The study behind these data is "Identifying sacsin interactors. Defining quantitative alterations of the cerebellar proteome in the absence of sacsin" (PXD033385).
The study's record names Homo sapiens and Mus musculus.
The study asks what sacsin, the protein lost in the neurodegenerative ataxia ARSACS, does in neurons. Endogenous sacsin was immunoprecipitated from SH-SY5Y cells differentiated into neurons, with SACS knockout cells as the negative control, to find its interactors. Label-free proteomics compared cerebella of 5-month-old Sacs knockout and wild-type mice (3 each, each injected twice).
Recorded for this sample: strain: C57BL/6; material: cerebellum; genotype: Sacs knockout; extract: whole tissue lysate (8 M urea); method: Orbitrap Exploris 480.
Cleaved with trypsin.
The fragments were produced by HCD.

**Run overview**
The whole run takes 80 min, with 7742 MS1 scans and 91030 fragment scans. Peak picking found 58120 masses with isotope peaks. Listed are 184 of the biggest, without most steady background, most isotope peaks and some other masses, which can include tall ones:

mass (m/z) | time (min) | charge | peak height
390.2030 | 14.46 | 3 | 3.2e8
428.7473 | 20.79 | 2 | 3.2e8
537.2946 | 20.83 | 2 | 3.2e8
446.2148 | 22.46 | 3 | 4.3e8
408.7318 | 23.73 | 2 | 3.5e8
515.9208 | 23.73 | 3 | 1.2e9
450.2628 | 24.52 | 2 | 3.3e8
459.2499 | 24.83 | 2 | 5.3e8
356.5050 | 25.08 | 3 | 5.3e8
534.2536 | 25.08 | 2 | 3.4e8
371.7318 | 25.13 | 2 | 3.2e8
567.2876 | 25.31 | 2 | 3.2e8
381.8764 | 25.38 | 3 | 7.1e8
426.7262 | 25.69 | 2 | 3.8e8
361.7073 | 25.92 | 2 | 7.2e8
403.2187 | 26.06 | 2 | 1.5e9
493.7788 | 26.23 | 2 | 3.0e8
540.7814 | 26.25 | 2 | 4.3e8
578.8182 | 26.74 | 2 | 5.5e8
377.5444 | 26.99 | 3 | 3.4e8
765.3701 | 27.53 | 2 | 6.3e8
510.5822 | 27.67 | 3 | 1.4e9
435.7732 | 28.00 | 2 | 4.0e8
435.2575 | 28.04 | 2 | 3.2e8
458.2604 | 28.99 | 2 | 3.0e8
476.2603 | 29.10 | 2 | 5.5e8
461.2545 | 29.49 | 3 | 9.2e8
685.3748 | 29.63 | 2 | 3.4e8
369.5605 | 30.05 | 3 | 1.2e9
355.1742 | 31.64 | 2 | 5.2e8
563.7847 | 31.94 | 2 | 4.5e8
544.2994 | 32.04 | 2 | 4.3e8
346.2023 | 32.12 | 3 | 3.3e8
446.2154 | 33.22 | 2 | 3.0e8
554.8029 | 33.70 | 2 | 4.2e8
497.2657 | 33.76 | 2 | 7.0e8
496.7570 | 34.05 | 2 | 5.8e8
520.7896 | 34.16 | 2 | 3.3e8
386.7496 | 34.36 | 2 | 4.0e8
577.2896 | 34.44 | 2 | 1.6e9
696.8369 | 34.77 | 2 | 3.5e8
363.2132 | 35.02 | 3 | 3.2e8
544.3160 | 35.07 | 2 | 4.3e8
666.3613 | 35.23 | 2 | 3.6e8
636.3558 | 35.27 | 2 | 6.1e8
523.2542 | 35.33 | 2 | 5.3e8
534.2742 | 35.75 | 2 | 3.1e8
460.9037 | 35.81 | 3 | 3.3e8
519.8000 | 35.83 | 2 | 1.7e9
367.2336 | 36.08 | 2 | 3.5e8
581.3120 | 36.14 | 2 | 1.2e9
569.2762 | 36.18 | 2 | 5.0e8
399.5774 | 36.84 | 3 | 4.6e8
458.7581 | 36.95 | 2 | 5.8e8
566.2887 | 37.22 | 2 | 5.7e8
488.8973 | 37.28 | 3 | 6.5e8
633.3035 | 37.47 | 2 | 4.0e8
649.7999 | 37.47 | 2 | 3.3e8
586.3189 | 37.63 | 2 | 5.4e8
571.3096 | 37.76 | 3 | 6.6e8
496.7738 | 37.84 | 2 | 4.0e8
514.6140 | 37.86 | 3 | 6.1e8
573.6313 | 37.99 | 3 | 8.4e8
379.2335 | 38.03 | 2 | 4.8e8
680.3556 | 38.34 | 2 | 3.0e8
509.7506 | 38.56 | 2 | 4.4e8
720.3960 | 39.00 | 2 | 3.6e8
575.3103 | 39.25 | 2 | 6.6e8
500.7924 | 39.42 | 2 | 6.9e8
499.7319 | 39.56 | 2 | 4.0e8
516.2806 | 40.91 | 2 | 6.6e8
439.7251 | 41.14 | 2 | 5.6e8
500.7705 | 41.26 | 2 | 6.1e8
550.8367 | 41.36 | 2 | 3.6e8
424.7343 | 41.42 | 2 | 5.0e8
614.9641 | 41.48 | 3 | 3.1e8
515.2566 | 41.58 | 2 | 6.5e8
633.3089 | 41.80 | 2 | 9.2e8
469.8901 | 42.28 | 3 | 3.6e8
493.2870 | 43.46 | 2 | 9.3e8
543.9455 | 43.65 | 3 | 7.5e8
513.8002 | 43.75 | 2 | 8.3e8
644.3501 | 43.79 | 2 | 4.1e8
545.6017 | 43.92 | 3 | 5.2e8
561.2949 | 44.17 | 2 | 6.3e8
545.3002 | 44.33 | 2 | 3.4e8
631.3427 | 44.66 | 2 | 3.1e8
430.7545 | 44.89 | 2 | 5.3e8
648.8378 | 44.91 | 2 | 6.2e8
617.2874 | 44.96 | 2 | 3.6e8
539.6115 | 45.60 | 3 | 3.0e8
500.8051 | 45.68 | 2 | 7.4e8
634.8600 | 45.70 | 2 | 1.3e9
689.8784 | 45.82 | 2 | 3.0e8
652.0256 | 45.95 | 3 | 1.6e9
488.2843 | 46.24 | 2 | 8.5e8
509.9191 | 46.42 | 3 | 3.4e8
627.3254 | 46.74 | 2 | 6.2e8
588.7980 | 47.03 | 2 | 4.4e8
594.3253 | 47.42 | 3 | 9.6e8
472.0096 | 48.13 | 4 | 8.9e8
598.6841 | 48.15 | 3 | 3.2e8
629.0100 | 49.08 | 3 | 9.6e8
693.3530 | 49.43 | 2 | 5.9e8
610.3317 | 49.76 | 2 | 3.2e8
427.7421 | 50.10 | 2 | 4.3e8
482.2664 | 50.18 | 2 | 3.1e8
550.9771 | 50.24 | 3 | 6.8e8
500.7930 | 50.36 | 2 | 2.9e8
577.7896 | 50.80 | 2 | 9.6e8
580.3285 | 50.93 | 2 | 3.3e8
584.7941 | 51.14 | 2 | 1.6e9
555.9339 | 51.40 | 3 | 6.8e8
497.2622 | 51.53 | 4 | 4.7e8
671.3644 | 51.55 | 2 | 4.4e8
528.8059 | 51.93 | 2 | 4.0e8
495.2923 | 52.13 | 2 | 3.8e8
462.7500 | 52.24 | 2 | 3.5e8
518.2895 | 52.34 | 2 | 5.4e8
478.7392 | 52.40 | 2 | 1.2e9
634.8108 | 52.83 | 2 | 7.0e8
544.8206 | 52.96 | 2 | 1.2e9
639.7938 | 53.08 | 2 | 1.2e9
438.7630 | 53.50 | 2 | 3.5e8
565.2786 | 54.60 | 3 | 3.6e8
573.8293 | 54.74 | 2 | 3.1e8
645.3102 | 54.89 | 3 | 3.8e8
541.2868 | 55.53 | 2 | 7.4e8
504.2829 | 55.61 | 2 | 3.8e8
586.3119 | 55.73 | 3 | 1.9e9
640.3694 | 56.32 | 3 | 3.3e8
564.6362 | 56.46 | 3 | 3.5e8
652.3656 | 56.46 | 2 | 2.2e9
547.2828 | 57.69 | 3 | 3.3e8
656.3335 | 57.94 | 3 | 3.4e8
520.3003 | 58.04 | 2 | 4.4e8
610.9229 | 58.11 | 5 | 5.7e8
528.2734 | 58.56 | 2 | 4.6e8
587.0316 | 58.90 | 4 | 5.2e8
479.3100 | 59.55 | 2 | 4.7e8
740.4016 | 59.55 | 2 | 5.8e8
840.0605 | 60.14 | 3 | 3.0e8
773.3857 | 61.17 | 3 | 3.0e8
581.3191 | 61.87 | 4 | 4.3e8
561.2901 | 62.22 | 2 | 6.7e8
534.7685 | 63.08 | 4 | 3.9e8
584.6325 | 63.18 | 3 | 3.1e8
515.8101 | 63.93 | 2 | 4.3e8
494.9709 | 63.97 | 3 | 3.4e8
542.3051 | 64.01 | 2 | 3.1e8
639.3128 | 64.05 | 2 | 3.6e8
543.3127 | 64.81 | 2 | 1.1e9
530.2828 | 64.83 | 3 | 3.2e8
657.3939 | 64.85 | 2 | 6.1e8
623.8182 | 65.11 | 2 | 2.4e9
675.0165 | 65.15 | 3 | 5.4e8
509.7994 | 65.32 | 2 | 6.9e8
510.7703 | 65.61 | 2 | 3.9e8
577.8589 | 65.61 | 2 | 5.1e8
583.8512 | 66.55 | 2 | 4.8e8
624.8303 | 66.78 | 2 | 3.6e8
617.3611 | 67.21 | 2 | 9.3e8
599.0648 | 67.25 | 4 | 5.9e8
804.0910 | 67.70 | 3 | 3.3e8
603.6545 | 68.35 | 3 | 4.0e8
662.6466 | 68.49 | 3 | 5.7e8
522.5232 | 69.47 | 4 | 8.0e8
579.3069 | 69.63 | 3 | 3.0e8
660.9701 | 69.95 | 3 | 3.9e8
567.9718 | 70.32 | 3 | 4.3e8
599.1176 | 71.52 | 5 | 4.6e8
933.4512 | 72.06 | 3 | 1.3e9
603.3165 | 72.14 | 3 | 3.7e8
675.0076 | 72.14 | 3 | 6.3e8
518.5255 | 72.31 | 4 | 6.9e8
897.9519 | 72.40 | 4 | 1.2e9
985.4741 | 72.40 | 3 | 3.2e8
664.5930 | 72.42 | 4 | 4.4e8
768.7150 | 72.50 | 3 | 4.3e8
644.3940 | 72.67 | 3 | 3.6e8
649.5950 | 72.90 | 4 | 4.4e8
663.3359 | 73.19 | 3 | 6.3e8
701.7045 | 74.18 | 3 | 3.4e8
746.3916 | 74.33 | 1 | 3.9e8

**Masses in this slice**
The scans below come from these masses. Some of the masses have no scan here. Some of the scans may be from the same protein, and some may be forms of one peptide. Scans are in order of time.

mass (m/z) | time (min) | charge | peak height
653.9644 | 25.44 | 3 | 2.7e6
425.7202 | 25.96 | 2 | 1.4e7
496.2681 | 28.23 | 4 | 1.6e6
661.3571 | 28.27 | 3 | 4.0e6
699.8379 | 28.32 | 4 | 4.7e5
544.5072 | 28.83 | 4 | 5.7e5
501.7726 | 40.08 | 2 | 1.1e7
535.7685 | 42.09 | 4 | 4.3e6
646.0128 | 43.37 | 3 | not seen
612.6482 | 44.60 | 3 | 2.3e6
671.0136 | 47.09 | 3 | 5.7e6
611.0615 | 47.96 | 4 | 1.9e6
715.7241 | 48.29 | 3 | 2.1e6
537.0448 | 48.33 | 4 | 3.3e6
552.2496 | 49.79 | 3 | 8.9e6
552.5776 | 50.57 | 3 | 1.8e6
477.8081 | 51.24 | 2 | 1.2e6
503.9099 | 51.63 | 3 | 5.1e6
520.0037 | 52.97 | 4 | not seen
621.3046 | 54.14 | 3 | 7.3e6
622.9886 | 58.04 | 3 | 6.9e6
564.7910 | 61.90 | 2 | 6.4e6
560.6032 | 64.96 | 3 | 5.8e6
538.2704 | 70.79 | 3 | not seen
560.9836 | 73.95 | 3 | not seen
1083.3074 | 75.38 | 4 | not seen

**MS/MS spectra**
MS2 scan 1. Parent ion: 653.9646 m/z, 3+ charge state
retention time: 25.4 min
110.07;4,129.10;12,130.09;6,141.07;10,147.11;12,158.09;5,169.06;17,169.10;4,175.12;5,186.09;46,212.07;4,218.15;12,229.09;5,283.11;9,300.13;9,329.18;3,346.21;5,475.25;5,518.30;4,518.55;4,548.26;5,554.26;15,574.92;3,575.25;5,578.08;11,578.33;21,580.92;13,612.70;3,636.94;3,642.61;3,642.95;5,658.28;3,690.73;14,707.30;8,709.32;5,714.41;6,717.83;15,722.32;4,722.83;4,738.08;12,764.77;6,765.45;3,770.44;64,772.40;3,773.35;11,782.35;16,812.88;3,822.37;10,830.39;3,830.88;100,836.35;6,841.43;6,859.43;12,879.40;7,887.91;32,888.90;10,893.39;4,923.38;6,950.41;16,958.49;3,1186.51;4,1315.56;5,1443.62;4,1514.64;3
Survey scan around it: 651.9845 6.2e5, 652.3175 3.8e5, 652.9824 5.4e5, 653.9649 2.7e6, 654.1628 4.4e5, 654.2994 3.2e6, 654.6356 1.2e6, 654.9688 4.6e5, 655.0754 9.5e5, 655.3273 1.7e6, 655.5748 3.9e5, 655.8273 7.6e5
Interpretation: ANNPEQNRLSECEEQAK (almost certain)
Peak assignments: 147.11 is y1+, 218.15 is y2+, 346.21 is y3+, 475.25 is y4+, 707.30 is y6+, 836.35 is y7+, 923.38 is y8+, 717.83 is y12++, 782.35 is y13++, 830.88 is y14++, 887.91 is y15++, 186.09 is b2+, 300.13 is b3+, 129.10 is y1-H2O+, 130.09 is y1-NH3+, 329.18 is y3-NH3+, 709.32 is y12-NH3++, 773.35 is y13-H2O++, 822.37 is y14-NH3++, 879.40 is y15-NH3++, 169.06 is b2-NH3+, 283.11 is b3-NH3+, 554.26 is b10-NH3++, 158.09 is a2+, 229.09 is NN internal

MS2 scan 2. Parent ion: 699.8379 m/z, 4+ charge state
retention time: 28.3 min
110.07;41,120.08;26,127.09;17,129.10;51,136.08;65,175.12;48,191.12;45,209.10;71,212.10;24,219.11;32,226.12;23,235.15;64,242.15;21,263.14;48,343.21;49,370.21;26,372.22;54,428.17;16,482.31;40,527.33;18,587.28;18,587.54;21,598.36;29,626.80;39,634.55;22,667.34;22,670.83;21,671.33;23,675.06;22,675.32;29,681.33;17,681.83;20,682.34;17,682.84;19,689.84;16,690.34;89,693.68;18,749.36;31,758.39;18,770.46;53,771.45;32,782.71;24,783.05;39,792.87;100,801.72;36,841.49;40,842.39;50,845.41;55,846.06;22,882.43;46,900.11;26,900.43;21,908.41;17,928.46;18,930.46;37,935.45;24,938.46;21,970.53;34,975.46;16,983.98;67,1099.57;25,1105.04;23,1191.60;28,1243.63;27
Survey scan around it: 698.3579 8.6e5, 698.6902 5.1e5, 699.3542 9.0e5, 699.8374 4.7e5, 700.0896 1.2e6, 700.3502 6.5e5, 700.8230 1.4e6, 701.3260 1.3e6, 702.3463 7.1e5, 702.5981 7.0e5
Interpretation: VYMGHGGKPWVSDFNHPHYQAGRR (highly likely)
Peak assignments: 175.12 is y1+, 749.36 is y12++, 792.87 is y13++, 935.45 is y15++, 983.98 is y16++, 1105.04 is y19++, 782.71 is y20+++, 801.72 is y21+++, 845.41 is y22+++, 263.14 is b2+, 975.46 is y16-NH3++, 235.15 is a2+, 110.07 is imm H, 120.08 is imm F, 136.08 is imm Y, 783.05 is y20+++ isotope

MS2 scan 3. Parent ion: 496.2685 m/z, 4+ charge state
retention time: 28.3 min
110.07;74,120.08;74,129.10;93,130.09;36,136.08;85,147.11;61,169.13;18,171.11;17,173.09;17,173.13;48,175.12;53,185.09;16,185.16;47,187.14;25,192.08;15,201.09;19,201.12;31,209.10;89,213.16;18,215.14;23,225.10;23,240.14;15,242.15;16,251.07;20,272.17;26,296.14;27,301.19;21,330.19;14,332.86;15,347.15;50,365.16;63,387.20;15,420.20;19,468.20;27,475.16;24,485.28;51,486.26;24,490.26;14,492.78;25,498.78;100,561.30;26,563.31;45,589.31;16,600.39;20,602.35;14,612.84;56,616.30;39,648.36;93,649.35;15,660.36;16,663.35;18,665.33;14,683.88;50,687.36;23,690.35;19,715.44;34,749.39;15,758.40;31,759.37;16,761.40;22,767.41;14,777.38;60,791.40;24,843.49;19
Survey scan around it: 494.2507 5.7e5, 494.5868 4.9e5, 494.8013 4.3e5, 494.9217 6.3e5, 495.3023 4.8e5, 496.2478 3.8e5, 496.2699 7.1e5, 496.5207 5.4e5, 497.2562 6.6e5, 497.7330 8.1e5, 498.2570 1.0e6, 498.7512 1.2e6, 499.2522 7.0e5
Interpretation: IRSQMAAVEPERTPLQR (highly likely)
Peak assignments: 175.12 is y1+, 498.78 is y8++, 332.86 is y8+++, 563.31 is y9++, 612.84 is y10++, 648.36 is y11++, 683.88 is y12++, 749.39 is y13++, 485.28 is b4+, 687.36 is b6+, 758.40 is b7+, 490.26 is y8-NH3++, 242.15 is AAV internal, 387.20 is ERT internal

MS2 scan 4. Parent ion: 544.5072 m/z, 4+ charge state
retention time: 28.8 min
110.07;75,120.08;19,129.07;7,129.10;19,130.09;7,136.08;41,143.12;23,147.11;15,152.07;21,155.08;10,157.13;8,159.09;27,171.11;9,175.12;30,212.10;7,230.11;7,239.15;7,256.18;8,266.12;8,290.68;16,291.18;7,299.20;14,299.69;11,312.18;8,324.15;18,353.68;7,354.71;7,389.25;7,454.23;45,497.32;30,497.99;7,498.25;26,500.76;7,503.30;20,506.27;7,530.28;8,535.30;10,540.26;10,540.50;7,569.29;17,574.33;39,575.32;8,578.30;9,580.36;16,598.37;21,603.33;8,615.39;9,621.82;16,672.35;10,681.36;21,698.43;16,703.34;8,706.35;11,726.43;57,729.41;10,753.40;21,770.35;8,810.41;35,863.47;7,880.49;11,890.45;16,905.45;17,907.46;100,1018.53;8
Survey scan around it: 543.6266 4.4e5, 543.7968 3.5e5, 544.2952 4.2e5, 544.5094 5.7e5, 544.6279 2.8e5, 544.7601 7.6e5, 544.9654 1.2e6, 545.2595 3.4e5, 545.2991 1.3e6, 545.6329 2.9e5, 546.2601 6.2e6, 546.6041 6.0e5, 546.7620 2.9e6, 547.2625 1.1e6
Interpretation: WHQNGFYSHQALHAWHR (almost certain)
Peak assignments: 175.12 is y1+, 312.18 is y2+, 498.25 is y3+, 569.29 is y4+, 706.35 is y5+, 353.68 is y5++, 1018.53 is y8+, 578.30 is y9++, 621.82 is y10++, 703.34 is y11++, 497.99 is y16++++, 324.15 is b2+, 770.35 is b6+, 540.26 is parent-NH3++++, 110.07 is imm H, 120.08 is imm F, 136.08 is imm Y, 159.09 is imm W

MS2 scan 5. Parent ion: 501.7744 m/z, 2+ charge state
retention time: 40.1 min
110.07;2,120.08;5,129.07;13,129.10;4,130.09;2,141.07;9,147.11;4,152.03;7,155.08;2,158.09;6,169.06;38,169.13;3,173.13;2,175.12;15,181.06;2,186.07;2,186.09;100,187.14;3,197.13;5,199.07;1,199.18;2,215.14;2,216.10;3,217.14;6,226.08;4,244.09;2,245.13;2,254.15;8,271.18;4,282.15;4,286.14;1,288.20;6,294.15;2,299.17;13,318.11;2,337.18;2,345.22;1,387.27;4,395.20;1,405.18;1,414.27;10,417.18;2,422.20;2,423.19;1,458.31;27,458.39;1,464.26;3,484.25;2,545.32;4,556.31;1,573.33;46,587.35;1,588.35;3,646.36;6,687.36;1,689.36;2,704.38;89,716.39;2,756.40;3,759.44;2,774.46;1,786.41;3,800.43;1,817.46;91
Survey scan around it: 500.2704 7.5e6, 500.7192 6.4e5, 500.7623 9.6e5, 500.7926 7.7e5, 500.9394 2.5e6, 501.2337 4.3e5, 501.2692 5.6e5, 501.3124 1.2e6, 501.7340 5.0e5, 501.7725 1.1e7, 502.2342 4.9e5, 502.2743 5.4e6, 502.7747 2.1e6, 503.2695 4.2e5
Interpretation: GQIMDAVIR (almost certain)
Peak assignments: 175.12 is y1+, 288.20 is y2+, 387.27 is y3+, 458.31 is y4+, 573.33 is y5+, 704.38 is y6+, 817.46 is y7+, 186.09 is b2+, 299.17 is b3+, 556.31 is y5-NH3+, 800.43 is y7-NH3+, 464.26 is y8-H2O++, 169.06 is b2-NH3+, 282.15 is b3-NH3+, 158.09 is a2+, 271.18 is a3+, 217.14 is IM-CO internal, 245.13 is IM internal, 286.14 is DAV internal, 318.11 is MDA internal, 417.18 is MDAV internal

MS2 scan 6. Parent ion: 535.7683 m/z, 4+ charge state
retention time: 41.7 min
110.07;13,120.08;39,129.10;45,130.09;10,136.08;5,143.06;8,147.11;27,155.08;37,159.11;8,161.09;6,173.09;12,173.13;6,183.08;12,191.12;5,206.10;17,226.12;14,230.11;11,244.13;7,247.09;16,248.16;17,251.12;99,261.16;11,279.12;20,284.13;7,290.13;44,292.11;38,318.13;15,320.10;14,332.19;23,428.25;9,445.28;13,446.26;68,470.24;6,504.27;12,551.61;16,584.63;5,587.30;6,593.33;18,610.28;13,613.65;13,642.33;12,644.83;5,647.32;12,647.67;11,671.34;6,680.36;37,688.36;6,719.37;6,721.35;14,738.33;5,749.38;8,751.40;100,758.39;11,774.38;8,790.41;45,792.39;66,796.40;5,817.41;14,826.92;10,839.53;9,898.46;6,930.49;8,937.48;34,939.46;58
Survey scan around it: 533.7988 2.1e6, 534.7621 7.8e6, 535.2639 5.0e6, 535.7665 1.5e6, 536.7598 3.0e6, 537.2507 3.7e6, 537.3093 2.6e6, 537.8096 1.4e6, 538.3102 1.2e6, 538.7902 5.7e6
Interpretation: EATSVHDLNDKLENEIANK (almost certain)
Peak assignments: 147.11 is y1+, 261.16 is y2+, 332.19 is y3+, 445.28 is y4+, 688.36 is y6+, 817.41 is y7+, 930.49 is y8+, 758.39 is y13++, 826.92 is y14++, 551.61 is y14+++, 584.63 is y15+++, 613.65 is y16+++, 647.32 is y17+++, 129.10 is y1-H2O+, 130.09 is y1-NH3+, 244.13 is y2-NH3+, 428.25 is y4-NH3+, 671.34 is y6-NH3+, 749.38 is y13-H2O++, 183.08 is b2-H2O+, 284.13 is b3-H2O+, 173.09 is a2+, 110.07 is imm H

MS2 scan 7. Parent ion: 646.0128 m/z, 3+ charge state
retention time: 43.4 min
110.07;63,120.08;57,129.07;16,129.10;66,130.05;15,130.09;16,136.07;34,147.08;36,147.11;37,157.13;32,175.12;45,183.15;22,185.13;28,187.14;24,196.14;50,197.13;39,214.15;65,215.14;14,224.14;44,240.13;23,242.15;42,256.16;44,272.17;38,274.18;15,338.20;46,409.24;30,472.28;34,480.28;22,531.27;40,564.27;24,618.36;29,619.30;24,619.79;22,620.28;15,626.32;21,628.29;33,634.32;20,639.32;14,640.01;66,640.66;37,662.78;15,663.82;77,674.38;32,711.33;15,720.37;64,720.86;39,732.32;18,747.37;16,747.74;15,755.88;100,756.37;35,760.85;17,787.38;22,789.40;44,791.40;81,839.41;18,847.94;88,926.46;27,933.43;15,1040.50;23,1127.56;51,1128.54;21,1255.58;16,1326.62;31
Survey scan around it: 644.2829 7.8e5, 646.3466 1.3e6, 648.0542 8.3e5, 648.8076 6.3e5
Interpretation: QLLAALAQSNHDTTPTVR (almost certain)
Peak assignments: 175.12 is y1+, 274.18 is y2+, 472.28 is y4+, 674.38 is y6+, 789.40 is y7+, 926.46 is y8+, 1040.50 is y9+, 1127.56 is y10+, 564.27 is y10++, 1255.58 is y11+, 628.29 is y11++, 1326.62 is y12+, 663.82 is y12++, 720.37 is y13++, 755.88 is y14++, 791.40 is y15++, 847.94 is y16++, 242.15 is b2+, 619.30 is y11-H2O++, 619.79 is y11-NH3++, 747.37 is y14-NH3++, 839.41 is y16-NH3++, 224.14 is b2-H2O+, 338.20 is b3-NH3+, 409.24 is b4-NH3+, 480.28 is b5-NH3+, 214.15 is a2+, 640.01 is parent-H2O+++, 157.13 is LA-CO internal, 185.13 is LA internal, 256.16 is LAA internal, 110.07 is imm H

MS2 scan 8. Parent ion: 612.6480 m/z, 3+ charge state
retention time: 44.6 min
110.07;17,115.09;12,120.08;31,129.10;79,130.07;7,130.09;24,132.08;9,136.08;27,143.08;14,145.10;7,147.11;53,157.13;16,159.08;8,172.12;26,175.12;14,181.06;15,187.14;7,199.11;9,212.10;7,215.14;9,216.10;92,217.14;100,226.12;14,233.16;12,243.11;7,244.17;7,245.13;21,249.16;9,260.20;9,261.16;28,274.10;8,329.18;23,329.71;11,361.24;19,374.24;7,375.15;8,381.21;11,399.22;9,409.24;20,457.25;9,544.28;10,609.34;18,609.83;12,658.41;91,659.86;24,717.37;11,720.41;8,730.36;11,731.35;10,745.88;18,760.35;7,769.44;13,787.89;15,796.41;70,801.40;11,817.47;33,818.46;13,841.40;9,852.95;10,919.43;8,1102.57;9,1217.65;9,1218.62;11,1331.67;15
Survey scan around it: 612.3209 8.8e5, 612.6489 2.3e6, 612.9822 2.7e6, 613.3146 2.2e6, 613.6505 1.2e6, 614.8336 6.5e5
Interpretation: MLTGDTPVTRGDAFLNK (almost certain)
Peak assignments: 147.11 is y1+, 261.16 is y2+, 374.24 is y3+, 1217.65 is y11+, 659.86 is y12++, 717.37 is y13++, 745.88 is y14++, 796.41 is y15++, 852.95 is y16++, 245.13 is b2+, 129.10 is y1-H2O+, 130.09 is y1-NH3+, 787.89 is y15-NH3++, 217.14 is a2+, 274.10 is TGD internal, 375.15 is TGDT internal, 399.22 is TPVT internal, 120.08 is imm F

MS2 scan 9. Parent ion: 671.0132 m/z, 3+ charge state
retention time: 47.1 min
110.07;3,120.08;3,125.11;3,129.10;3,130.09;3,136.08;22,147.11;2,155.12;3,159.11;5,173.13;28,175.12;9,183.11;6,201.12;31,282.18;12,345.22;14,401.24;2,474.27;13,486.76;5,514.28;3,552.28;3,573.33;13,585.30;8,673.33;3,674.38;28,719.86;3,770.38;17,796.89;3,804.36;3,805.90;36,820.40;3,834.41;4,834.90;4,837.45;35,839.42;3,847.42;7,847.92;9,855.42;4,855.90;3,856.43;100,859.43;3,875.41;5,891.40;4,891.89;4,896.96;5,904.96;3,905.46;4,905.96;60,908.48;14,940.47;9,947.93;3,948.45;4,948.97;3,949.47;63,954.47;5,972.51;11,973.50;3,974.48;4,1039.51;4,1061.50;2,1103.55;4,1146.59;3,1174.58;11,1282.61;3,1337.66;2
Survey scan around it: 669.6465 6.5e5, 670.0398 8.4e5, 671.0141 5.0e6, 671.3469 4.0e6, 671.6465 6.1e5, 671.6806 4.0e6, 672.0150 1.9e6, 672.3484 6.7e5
Interpretation: LSVTATRENMAYTVEGIR (almost certain)
Peak assignments: 175.12 is y1+, 345.22 is y3+, 474.27 is y4+, 674.38 is y6+, 837.45 is y7+, 908.48 is y8+, 1282.61 is y11+, 770.38 is y13++, 805.90 is y14++, 856.43 is y15++, 905.96 is y16++, 949.47 is y17++, 201.12 is b2+, 401.24 is b4+, 972.51 is b9+, 486.76 is b9++, 1103.55 is b10+, 552.28 is b10++, 1174.58 is b11+, 1337.66 is b12+, 719.86 is b13++, 796.89 is y14-H2O++, 847.42 is y15-H2O++, 847.92 is y15-NH3++, 896.96 is y16-H2O++, 940.47 is y17-H2O++, 183.11 is b2-H2O+, 282.18 is b3-H2O+, 173.13 is a2+, 1146.59 is a11+, 136.08 is imm Y

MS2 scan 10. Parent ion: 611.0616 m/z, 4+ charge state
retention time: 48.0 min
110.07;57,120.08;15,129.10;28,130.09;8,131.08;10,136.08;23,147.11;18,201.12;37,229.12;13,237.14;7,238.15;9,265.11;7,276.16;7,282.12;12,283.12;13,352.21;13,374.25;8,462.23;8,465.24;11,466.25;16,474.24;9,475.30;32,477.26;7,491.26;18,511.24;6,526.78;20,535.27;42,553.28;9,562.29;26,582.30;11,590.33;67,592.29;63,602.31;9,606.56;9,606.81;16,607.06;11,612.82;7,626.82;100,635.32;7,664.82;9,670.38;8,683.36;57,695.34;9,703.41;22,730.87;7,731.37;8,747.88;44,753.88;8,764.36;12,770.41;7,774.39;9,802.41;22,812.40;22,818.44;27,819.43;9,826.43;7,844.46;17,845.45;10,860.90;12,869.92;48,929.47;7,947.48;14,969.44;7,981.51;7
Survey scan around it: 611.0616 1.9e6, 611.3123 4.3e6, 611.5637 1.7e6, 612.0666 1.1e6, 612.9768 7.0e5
Interpretation: ERLASLSSHAAELEEDLDTARK (almost certain)
Peak assignments: 147.11 is y1+, 374.25 is y3+, 475.30 is y4+, 238.15 is y4++, 590.33 is y5+, 703.41 is y6+, 352.21 is y6++, 818.44 is y7+, 947.48 is y8+, 474.24 is y8++, 695.34 is y12++, 730.87 is y13++, 670.38 is b6+, 844.46 is b8+, 981.51 is b9+, 491.26 is b9++, 526.78 is b10++, 562.29 is b11++, 626.82 is b12++, 683.36 is b13++, 747.88 is b14++, 812.40 is b15++, 869.92 is b16++, 129.10 is y1-H2O+, 130.09 is y1-NH3+, 929.47 is y8-H2O+, 465.24 is y8-H2O++, 860.90 is b16-H2O++, 606.56 is parent-H2O++++, 606.81 is parent-NH3++++, 201.12 is SL internal, 229.12 is DL internal, 110.07 is imm H, 607.06 is parent-NH3++++ isotope, 731.37 is y13++ isotope

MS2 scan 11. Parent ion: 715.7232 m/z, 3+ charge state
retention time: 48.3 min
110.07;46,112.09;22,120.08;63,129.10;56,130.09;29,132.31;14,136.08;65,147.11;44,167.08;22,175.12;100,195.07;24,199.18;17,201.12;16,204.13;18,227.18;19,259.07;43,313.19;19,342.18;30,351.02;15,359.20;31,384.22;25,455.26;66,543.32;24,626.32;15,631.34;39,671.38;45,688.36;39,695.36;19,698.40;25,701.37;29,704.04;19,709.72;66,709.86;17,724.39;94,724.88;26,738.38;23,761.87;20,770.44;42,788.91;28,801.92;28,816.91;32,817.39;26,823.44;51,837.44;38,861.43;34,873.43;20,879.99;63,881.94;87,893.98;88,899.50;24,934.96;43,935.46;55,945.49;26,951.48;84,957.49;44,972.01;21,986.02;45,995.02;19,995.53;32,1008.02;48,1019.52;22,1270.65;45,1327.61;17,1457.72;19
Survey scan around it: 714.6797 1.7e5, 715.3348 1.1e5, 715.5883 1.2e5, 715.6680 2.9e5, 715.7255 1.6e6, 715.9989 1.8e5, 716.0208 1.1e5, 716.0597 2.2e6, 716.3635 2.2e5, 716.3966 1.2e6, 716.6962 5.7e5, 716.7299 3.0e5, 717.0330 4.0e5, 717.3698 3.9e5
Interpretation: ILRWEGTRFSEVQALPSR (almost certain)
Peak assignments: 175.12 is y1+, 359.20 is y3+, 543.32 is y5+, 671.38 is y6+, 770.44 is y7+, 899.50 is y8+, 724.39 is y13++, 788.91 is y14++, 881.94 is y15++, 227.18 is b2+, 698.40 is b5+, 688.36 is b11++, 801.92 is b13++, 837.44 is b14++, 893.98 is b15++, 986.02 is b17++, 342.18 is y3-NH3+, 455.26 is y4-NH3+, 873.43 is y15-NH3++, 951.48 is y16-NH3++, 1008.02 is y17-NH3++, 738.38 is b6-NH3+, 995.53 is b8-NH3+, 199.18 is a2+, 709.72 is parent-H2O+++, 313.19 is QAL internal, 112.09 is imm R-NH3, 120.08 is imm F

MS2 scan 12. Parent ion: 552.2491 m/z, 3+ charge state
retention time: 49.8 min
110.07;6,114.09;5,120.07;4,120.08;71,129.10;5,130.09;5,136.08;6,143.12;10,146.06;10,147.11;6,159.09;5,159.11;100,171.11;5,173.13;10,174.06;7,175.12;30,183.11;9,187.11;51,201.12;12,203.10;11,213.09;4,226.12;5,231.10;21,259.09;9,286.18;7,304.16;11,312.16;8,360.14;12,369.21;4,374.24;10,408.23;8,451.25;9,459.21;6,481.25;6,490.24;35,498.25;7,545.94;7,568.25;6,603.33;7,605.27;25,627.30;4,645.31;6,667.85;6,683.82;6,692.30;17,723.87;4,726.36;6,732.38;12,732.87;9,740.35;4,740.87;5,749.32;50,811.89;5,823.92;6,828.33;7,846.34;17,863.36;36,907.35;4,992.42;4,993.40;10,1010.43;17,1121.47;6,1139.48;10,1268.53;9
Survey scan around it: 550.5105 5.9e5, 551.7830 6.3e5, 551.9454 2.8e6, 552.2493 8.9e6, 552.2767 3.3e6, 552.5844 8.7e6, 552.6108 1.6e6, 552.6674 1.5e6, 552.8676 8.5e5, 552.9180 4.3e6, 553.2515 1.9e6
Interpretation: SVVTEEFNGSDWER (almost certain)
Peak assignments: 175.12 is y1+, 304.16 is y2+, 490.24 is y3+, 605.27 is y4+, 692.30 is y5+, 749.32 is y6+, 863.36 is y7+, 1010.43 is y8+, 1139.48 is y9+, 1268.53 is y10+, 187.11 is b2+, 286.18 is b3+, 645.31 is b6+, 846.34 is y7-NH3+, 992.42 is y8-H2O+, 993.40 is y8-NH3+, 1121.47 is y9-H2O+, 369.21 is b4-H2O+, 498.25 is b5-H2O+, 627.30 is b6-H2O+, 159.11 is a2+, 173.13 is VT-CO internal, 183.11 is VT-H2O internal, 201.12 is VT internal, 203.10 is TE-CO internal, 213.09 is TE-H2O internal, 231.10 is TE internal, 259.09 is EE internal, 360.14 is TEE internal, 459.21 is VTEE internal, 120.08 is imm F, 159.09 is imm W

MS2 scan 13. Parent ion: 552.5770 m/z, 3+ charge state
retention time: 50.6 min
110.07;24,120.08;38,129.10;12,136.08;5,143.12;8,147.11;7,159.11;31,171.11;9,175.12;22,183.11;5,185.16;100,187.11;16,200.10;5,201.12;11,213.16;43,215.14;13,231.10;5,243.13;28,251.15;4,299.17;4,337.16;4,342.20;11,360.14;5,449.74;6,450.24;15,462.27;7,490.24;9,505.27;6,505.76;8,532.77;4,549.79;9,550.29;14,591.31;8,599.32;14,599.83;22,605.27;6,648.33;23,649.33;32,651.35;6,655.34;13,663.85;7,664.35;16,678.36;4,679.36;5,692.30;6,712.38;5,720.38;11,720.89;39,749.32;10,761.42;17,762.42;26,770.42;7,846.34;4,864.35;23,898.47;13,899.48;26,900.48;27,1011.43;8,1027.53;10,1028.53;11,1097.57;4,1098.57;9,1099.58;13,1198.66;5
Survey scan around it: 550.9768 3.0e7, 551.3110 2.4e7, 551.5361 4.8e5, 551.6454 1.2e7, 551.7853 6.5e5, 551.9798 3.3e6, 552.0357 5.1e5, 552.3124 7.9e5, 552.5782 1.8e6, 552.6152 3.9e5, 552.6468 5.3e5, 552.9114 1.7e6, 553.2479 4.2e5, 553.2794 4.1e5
Relative to scan 12, this peptide measures about 0.98 Da heavier. Shared peaks include scan 12's b2+, y1+, y3+, y4+, y5+ and y6+. Moved by the same mass: that scan's y7+ to 864.35, y8+ to 1011.43.
Interpretation: SVVTEEFN(deam)GSDWER (almost certain)
Peak assignments: 175.12 is y1+, 490.24 is y3+, 605.27 is y4+, 692.30 is y5+, 749.32 is y6+, 864.35 is y7+, 1011.43 is y8+, 187.11 is b2+, 846.34 is y7-H2O+, 159.11 is a2+, 120.08 is imm F

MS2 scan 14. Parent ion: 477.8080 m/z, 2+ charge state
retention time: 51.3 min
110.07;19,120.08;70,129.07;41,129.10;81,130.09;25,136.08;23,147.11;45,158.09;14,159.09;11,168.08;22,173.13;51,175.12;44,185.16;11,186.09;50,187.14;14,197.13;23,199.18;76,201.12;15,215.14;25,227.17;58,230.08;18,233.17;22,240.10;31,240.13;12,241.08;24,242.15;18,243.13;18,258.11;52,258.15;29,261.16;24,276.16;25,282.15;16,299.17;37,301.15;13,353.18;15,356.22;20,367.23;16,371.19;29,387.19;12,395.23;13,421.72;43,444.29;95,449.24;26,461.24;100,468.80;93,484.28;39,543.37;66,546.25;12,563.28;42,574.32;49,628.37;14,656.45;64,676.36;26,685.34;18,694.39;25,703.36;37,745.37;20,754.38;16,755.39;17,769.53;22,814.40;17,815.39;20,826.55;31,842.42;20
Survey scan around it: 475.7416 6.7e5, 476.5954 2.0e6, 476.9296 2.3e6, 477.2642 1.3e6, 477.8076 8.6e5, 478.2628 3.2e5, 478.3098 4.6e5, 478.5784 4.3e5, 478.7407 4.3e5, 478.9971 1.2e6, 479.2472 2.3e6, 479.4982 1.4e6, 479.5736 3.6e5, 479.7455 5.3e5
Interpretation: QGLLVGIVR (almost certain)
Peak assignments: 175.12 is y1+, 444.29 is y4+, 543.37 is y5+, 656.45 is y6+, 769.53 is y7+, 826.55 is y8+, 186.09 is b2+, 299.17 is b3+, 168.08 is b2-H2O+, 282.15 is b3-NH3+, 395.23 is b4-NH3+, 158.09 is a2+, 468.80 is parent-H2O++
Likely co-fragmented peptide: LLEQLQEIGQEK [z=3] - 147.11 is y1+, 227.17 is b2+, 276.16 is y2+, 356.22 is b3+, 461.24 is y4+, 484.28 is b4+, 574.32 is y5+, 703.36 is y6+

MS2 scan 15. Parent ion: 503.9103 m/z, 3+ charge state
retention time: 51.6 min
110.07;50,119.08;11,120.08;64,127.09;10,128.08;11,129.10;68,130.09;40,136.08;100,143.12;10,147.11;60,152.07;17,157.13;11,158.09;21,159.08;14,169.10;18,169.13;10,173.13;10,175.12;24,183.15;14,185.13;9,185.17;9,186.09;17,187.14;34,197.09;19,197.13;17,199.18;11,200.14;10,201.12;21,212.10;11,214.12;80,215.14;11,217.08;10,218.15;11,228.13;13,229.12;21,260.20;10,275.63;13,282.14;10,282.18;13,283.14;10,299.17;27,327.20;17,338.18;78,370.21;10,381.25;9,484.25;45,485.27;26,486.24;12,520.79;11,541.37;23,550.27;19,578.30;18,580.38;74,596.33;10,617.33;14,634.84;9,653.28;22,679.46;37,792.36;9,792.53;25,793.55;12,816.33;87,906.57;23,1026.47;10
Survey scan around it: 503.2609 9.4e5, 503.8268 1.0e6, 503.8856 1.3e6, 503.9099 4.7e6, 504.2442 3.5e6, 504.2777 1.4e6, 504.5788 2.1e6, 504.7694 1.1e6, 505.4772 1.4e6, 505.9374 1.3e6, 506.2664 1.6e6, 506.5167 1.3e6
Interpretation: NALANPLYCPDYR (almost certain)
Peak assignments: 175.12 is y1+, 338.18 is y2+, 550.27 is y4+, 275.63 is y4++, 653.28 is y5+, 816.33 is y6+, 1026.47 is y8+, 186.09 is b2+, 299.17 is b3+, 370.21 is b4+, 484.25 is b5+, 282.14 is b3-NH3+, 158.09 is a2+, 136.08 is imm Y

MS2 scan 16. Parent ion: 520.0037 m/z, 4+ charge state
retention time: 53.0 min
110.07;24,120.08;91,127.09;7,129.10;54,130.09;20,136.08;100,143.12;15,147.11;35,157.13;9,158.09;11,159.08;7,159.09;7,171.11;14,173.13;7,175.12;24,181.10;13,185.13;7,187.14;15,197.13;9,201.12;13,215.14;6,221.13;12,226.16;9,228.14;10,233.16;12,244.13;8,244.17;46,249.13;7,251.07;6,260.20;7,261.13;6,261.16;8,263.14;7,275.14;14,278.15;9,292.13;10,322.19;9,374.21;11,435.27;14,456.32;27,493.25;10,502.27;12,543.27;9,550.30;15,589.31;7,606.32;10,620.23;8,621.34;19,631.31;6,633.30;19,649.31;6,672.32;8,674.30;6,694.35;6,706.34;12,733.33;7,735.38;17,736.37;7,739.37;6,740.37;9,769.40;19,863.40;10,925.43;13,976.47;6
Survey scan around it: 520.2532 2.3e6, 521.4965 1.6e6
Interpretation: KIGDEYFTFITDC(cam)KDPK (highly likely)
Peak assignments: 147.11 is y1+, 244.17 is y2+, 863.40 is y7+, 976.47 is y8+, 543.27 is b5+, 706.34 is b6+, 129.10 is y1-H2O+, 130.09 is y1-NH3+, 226.16 is y2-H2O+, 263.14 is b5-H2O++, 120.08 is imm F, 136.08 is imm Y

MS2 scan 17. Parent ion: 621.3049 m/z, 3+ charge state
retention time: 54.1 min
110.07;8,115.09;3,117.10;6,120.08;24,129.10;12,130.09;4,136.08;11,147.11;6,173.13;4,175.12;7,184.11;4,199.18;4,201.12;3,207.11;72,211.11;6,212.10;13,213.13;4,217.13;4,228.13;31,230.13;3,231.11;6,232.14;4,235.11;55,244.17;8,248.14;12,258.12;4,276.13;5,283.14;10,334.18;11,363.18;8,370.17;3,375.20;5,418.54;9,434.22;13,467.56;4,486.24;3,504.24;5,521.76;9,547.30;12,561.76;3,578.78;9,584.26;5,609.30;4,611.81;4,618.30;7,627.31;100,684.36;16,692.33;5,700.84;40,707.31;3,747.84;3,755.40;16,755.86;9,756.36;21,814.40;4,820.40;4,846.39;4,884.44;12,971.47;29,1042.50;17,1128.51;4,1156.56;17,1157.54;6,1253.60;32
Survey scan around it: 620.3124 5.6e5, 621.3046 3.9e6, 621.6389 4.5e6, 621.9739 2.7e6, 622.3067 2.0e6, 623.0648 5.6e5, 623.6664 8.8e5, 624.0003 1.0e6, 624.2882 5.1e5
Interpretation: SFVQFPNASEAHLAMGR (almost certain)
Peak assignments: 175.12 is y1+, 232.14 is y2+, 363.18 is y3+, 434.22 is y4+, 547.30 is y5+, 684.36 is y6+, 755.40 is y7+, 884.44 is y8+, 971.47 is y9+, 486.24 is y9++, 1042.50 is y10+, 521.76 is y10++, 1156.56 is y11+, 578.78 is y11++, 1253.60 is y12+, 627.31 is y12++, 700.84 is y13++, 814.40 is y15++, 235.11 is b2+, 334.18 is b3+, 609.30 is b5+, 820.40 is b7+, 618.30 is y12-H2O++, 692.33 is y13-NH3++, 755.86 is y14-H2O++, 756.36 is y14-NH3++, 207.11 is a2+, 184.11 is PN-CO internal, 212.10 is PN internal, 228.13 is VQ internal, 248.14 is QF-CO internal, 276.13 is QF internal, 283.14 is PNA internal, 370.17 is PNAS internal, 375.20 is FVQ internal, 110.07 is imm H, 120.08 is imm F

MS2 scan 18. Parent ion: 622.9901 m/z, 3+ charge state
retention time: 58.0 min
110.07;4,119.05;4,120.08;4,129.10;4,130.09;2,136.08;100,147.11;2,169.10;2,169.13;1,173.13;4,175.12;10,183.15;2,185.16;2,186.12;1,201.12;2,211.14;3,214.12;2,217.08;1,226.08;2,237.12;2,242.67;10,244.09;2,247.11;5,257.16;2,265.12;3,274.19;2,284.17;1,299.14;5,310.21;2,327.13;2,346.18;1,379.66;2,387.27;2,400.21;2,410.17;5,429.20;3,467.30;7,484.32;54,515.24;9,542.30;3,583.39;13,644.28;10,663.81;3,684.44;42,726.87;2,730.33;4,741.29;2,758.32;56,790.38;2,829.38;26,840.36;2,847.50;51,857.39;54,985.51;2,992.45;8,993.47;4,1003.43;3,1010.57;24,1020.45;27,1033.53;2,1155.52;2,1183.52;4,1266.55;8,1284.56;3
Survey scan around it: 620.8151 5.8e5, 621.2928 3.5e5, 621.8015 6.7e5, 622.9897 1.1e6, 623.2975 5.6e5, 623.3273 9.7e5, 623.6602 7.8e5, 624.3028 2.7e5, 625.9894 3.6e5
Interpretation: RGWDENVYYTVPLVR (almost certain)
Peak assignments: 175.12 is y1+, 274.19 is y2+, 387.27 is y3+, 484.32 is y4+, 242.67 is y4++, 583.39 is y5+, 684.44 is y6+, 847.50 is y7+, 1010.57 is y8+, 400.21 is b3+, 515.24 is b4+, 644.28 is b5+, 758.32 is b6+, 379.66 is b6++, 857.39 is b7+, 429.20 is b7++, 1020.45 is b8+, 1183.52 is b9+, 1284.56 is b10+, 257.16 is y2-NH3+, 467.30 is y4-NH3+, 741.29 is b6-NH3+, 840.36 is b7-NH3+, 1003.43 is b8-NH3+, 1266.55 is b10-H2O+, 730.33 is a6+, 1155.52 is a9+, 173.13 is TV-CO internal, 183.15 is PL-CO internal, 186.12 is NV-CO internal, 201.12 is TV internal, 211.14 is PL internal, 214.12 is NV internal, 226.08 is EN-H2O internal, 237.12 is YT-CO internal, 244.09 is EN internal, 247.11 is YT-H2O internal, 265.12 is YT internal, 299.14 is YY-CO internal, 310.21 is VPL internal, 327.13 is YY internal, 136.08 is imm Y

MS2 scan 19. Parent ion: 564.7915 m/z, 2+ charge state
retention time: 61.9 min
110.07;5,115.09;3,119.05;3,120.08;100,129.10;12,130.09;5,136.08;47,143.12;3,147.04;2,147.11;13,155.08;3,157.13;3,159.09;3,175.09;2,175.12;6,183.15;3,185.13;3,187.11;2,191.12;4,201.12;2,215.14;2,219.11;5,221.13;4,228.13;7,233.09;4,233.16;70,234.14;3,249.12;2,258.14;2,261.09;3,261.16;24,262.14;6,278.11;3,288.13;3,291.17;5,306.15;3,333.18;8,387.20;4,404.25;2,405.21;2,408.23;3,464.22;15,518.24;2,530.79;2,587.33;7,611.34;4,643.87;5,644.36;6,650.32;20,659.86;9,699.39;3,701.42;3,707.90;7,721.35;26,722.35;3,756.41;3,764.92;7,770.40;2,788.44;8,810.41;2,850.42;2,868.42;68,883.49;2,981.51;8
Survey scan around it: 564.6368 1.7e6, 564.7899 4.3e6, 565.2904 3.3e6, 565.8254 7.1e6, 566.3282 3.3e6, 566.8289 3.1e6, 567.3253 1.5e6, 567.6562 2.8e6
Interpretation: FLFASVMADK (almost certain)
Peak assignments: 147.11 is y1+, 262.14 is y2+, 333.18 is y3+, 464.22 is y4+, 650.32 is y6+, 721.35 is y7+, 868.42 is y8+, 981.51 is y9+, 261.16 is b2+, 408.23 is b3+, 129.10 is y1-H2O+, 130.09 is y1-NH3+, 233.16 is a2+, 187.11 is SV internal, 191.12 is FA-CO internal, 219.11 is FA internal, 258.14 is ASV internal, 288.13 is FAS-H2O internal, 306.15 is FAS internal, 405.21 is FASV internal, 120.08 is imm F

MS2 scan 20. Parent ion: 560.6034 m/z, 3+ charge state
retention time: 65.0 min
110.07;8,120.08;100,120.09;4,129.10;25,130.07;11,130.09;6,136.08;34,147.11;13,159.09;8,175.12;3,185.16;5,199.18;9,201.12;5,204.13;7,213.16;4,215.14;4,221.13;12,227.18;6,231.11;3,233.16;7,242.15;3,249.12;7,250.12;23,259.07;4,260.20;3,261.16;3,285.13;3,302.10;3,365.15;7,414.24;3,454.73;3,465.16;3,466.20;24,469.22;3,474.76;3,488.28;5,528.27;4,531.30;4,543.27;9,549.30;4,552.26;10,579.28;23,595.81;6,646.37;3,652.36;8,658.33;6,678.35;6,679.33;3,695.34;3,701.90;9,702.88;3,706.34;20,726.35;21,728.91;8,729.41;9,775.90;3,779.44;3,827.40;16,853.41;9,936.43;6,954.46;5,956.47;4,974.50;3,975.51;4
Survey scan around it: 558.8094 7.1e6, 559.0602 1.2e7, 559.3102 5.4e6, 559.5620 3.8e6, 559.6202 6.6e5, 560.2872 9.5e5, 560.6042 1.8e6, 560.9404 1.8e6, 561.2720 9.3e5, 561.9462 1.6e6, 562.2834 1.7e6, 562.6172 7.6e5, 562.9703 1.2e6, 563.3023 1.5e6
Compared with scan 16, the neutral mass is about 397.20 Da lighter. The peaks in common include that scan's b5+, b6+ and y1+. Moved by the same mass: scan 16's y7+ to 466.20 (y4+ here), y8+ to 579.28 (y5+ here).
Interpretation: KIGDEYFTFITDCK (almost certain)
Peak assignments: 147.11 is y1+, 250.12 is y2+, 365.15 is y3+, 466.20 is y4+, 579.28 is y5+, 726.35 is y6+, 827.40 is y7+, 414.24 is b4+, 543.27 is b5+, 706.34 is b6+, 853.41 is b7+, 954.46 is b8+, 658.33 is b11++, 129.10 is y1-H2O+, 130.09 is y1-NH3+, 678.35 is a6+, 215.14 is IT internal, 221.13 is FT-CO internal, 231.11 is FT-H2O internal, 233.16 is FI-CO internal, 249.12 is FT internal, 261.16 is FI internal, 302.10 is GDE internal, 465.16 is GDEY internal, 120.08 is imm F, 136.08 is imm Y

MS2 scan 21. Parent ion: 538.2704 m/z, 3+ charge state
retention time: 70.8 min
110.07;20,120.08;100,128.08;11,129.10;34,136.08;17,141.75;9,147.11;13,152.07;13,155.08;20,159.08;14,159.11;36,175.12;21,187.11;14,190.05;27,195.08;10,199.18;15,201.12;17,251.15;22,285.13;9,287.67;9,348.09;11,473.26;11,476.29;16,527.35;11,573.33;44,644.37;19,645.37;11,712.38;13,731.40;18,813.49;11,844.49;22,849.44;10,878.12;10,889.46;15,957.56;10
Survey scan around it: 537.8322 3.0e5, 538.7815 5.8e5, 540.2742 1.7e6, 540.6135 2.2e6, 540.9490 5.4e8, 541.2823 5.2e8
Interpretation: (ac)-M(ox)EEAHLLSAADVLR (almost certain)
Peak assignments: 175.12 is y1+, 573.33 is y5+, 644.37 is y6+, 731.40 is y7+, 844.49 is y8+, 957.56 is y9+, 712.38 is y13++, 190.05 is b1+, 110.07 is imm H

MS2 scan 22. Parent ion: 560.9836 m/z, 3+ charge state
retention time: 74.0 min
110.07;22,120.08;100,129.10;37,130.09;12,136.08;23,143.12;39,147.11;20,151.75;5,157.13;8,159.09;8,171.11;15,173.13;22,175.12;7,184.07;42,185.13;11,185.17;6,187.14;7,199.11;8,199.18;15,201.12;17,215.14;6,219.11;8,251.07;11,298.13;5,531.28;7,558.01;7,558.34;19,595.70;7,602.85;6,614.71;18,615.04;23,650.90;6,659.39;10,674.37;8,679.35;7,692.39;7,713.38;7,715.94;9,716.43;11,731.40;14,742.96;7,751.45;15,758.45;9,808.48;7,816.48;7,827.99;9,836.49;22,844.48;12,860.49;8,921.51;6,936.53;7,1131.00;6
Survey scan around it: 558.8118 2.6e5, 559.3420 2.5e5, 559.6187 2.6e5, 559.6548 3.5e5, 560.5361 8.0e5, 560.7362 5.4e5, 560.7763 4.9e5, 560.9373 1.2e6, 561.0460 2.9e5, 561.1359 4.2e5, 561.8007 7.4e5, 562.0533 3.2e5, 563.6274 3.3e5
Interpretation: no confident match

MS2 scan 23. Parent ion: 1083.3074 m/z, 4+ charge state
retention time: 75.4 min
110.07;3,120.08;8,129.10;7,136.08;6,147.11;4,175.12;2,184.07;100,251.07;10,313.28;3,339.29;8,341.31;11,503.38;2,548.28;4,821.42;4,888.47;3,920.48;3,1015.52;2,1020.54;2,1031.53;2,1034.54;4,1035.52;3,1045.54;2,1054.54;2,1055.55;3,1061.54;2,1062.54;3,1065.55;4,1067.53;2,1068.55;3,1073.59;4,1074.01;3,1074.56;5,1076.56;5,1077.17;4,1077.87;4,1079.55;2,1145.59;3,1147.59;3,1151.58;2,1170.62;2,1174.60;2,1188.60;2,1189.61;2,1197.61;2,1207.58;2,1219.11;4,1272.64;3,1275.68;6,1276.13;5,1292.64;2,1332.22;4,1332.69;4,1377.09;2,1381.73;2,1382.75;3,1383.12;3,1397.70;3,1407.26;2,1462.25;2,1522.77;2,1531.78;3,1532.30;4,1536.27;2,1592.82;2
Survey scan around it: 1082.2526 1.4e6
Interpretation: LSVTATRENMAYTVEGIRSDIEILMEFLLNVTTAPEFR (highly likely)
Peak assignments: 175.12 is y1+, 548.28 is y4+, 821.42 is y7+, 920.48 is y8+, 1034.54 is y9+, 1147.59 is y10+, 1332.69 is y23++, 1076.56 is y28+++, 1174.60 is b11+, 1219.11 is b22++, 888.47 is b24+++, 1397.70 is b25++, 1462.25 is b26++, 1170.62 is b31+++, 1031.53 is b19-H2O++, 1145.59 is b21-H2O++, 120.08 is imm F, 136.08 is imm Y

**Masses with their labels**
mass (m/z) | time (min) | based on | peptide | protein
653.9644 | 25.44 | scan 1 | ANNPEQNRLSECEEQAK | Snd1
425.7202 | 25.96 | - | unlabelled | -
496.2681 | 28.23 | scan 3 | IRSQMAAVEPERTPLQR | Atp2a3
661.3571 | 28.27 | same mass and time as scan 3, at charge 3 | IRSQMAAVEPERTPLQR | Atp2a3
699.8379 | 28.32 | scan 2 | VYMGHGGKPWVSDFNHPHYQAGRR | Cndp2
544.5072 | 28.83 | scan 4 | WHQNGFYSHQALHAWHR | Lgi3
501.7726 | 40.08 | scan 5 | GQIMDAVIR | Comt
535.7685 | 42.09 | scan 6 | EATSVHDLNDKLENEIANK | Ppfia1
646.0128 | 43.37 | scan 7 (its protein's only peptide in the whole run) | QLLAALAQSNHDTTPTVR | Panx2 (rests on one peptide)
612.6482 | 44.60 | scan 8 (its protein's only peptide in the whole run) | MLTGDTPVTRGDAFLNK | Abca1 (rests on one peptide)
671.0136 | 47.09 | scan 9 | LSVTATRENMAYTVEGIR | Uqcrc2
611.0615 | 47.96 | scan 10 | ERLASLSSHAAELEEDLDTARK | Ppfia1
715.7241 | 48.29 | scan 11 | ILRWEGTRFSEVQALPSR | Lgi3
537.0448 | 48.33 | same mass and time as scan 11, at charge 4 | ILRWEGTRFSEVQALPSR | Lgi3
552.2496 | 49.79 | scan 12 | SVVTEEFNGSDWER | Cenpv
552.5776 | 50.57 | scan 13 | SVVTEEFN(deam)GSDWER | Cenpv
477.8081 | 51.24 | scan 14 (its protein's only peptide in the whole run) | QGLLVGIVR | Doc2b (rests on one peptide)
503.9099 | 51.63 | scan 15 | NALANPLYCPDYR | Uqcrc2
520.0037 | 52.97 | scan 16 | KIGDEYFTFITDC(cam)KDPK | Cct3
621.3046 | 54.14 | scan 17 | SFVQFPNASEAHLAMGR | Adarb1
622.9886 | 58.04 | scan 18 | RGWDENVYYTVPLVR | Nipsnap1
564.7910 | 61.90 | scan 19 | FLFASVMADK | Sort1
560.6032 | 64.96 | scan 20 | KIGDEYFTFITDCK | Cct3
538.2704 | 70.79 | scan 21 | (ac)-M(ox)EEAHLLSAADVLR | Atp2a3
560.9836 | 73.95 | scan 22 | unlabelled | -
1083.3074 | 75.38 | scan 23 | LSVTATRENMAYTVEGIRSDIEILMEFLLNVTTAPEFR | Uqcrc2

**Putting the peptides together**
- Scans 3 and 21: 2 peptides of Sarcoplasmic/endoplasmic reticulum calcium ATPase 3 (Atp2a3, Q64518). These scans cover residues 1-14 and 235-251 of its 999 residues.
- Scans 4 and 11: 2 peptides of Leucine-rich repeat LGI family member 3 (Lgi3, Q8K406). These scans cover residues 359-375 and 448-465 of its 548 residues.
- Scans 6 and 10: 2 peptides of Liprin-alpha 1 (Ppfia1, B8QI33). These scans cover residues 270-291 and 334-352 of its 1267 residues.
- Scans 9, 15 and 23: 3 peptides of Cytochrome b-c1 complex subunit 2, mitochondrial (Uqcrc2, Q9DB77). These scans cover residues 110-147 and 184-196 of its 453 residues.
- Scans 16 and 20: 2 peptides of T-complex protein 1 subunit gamma (Cct3, P80318). These scans cover residues 354-370 of its 545 residues.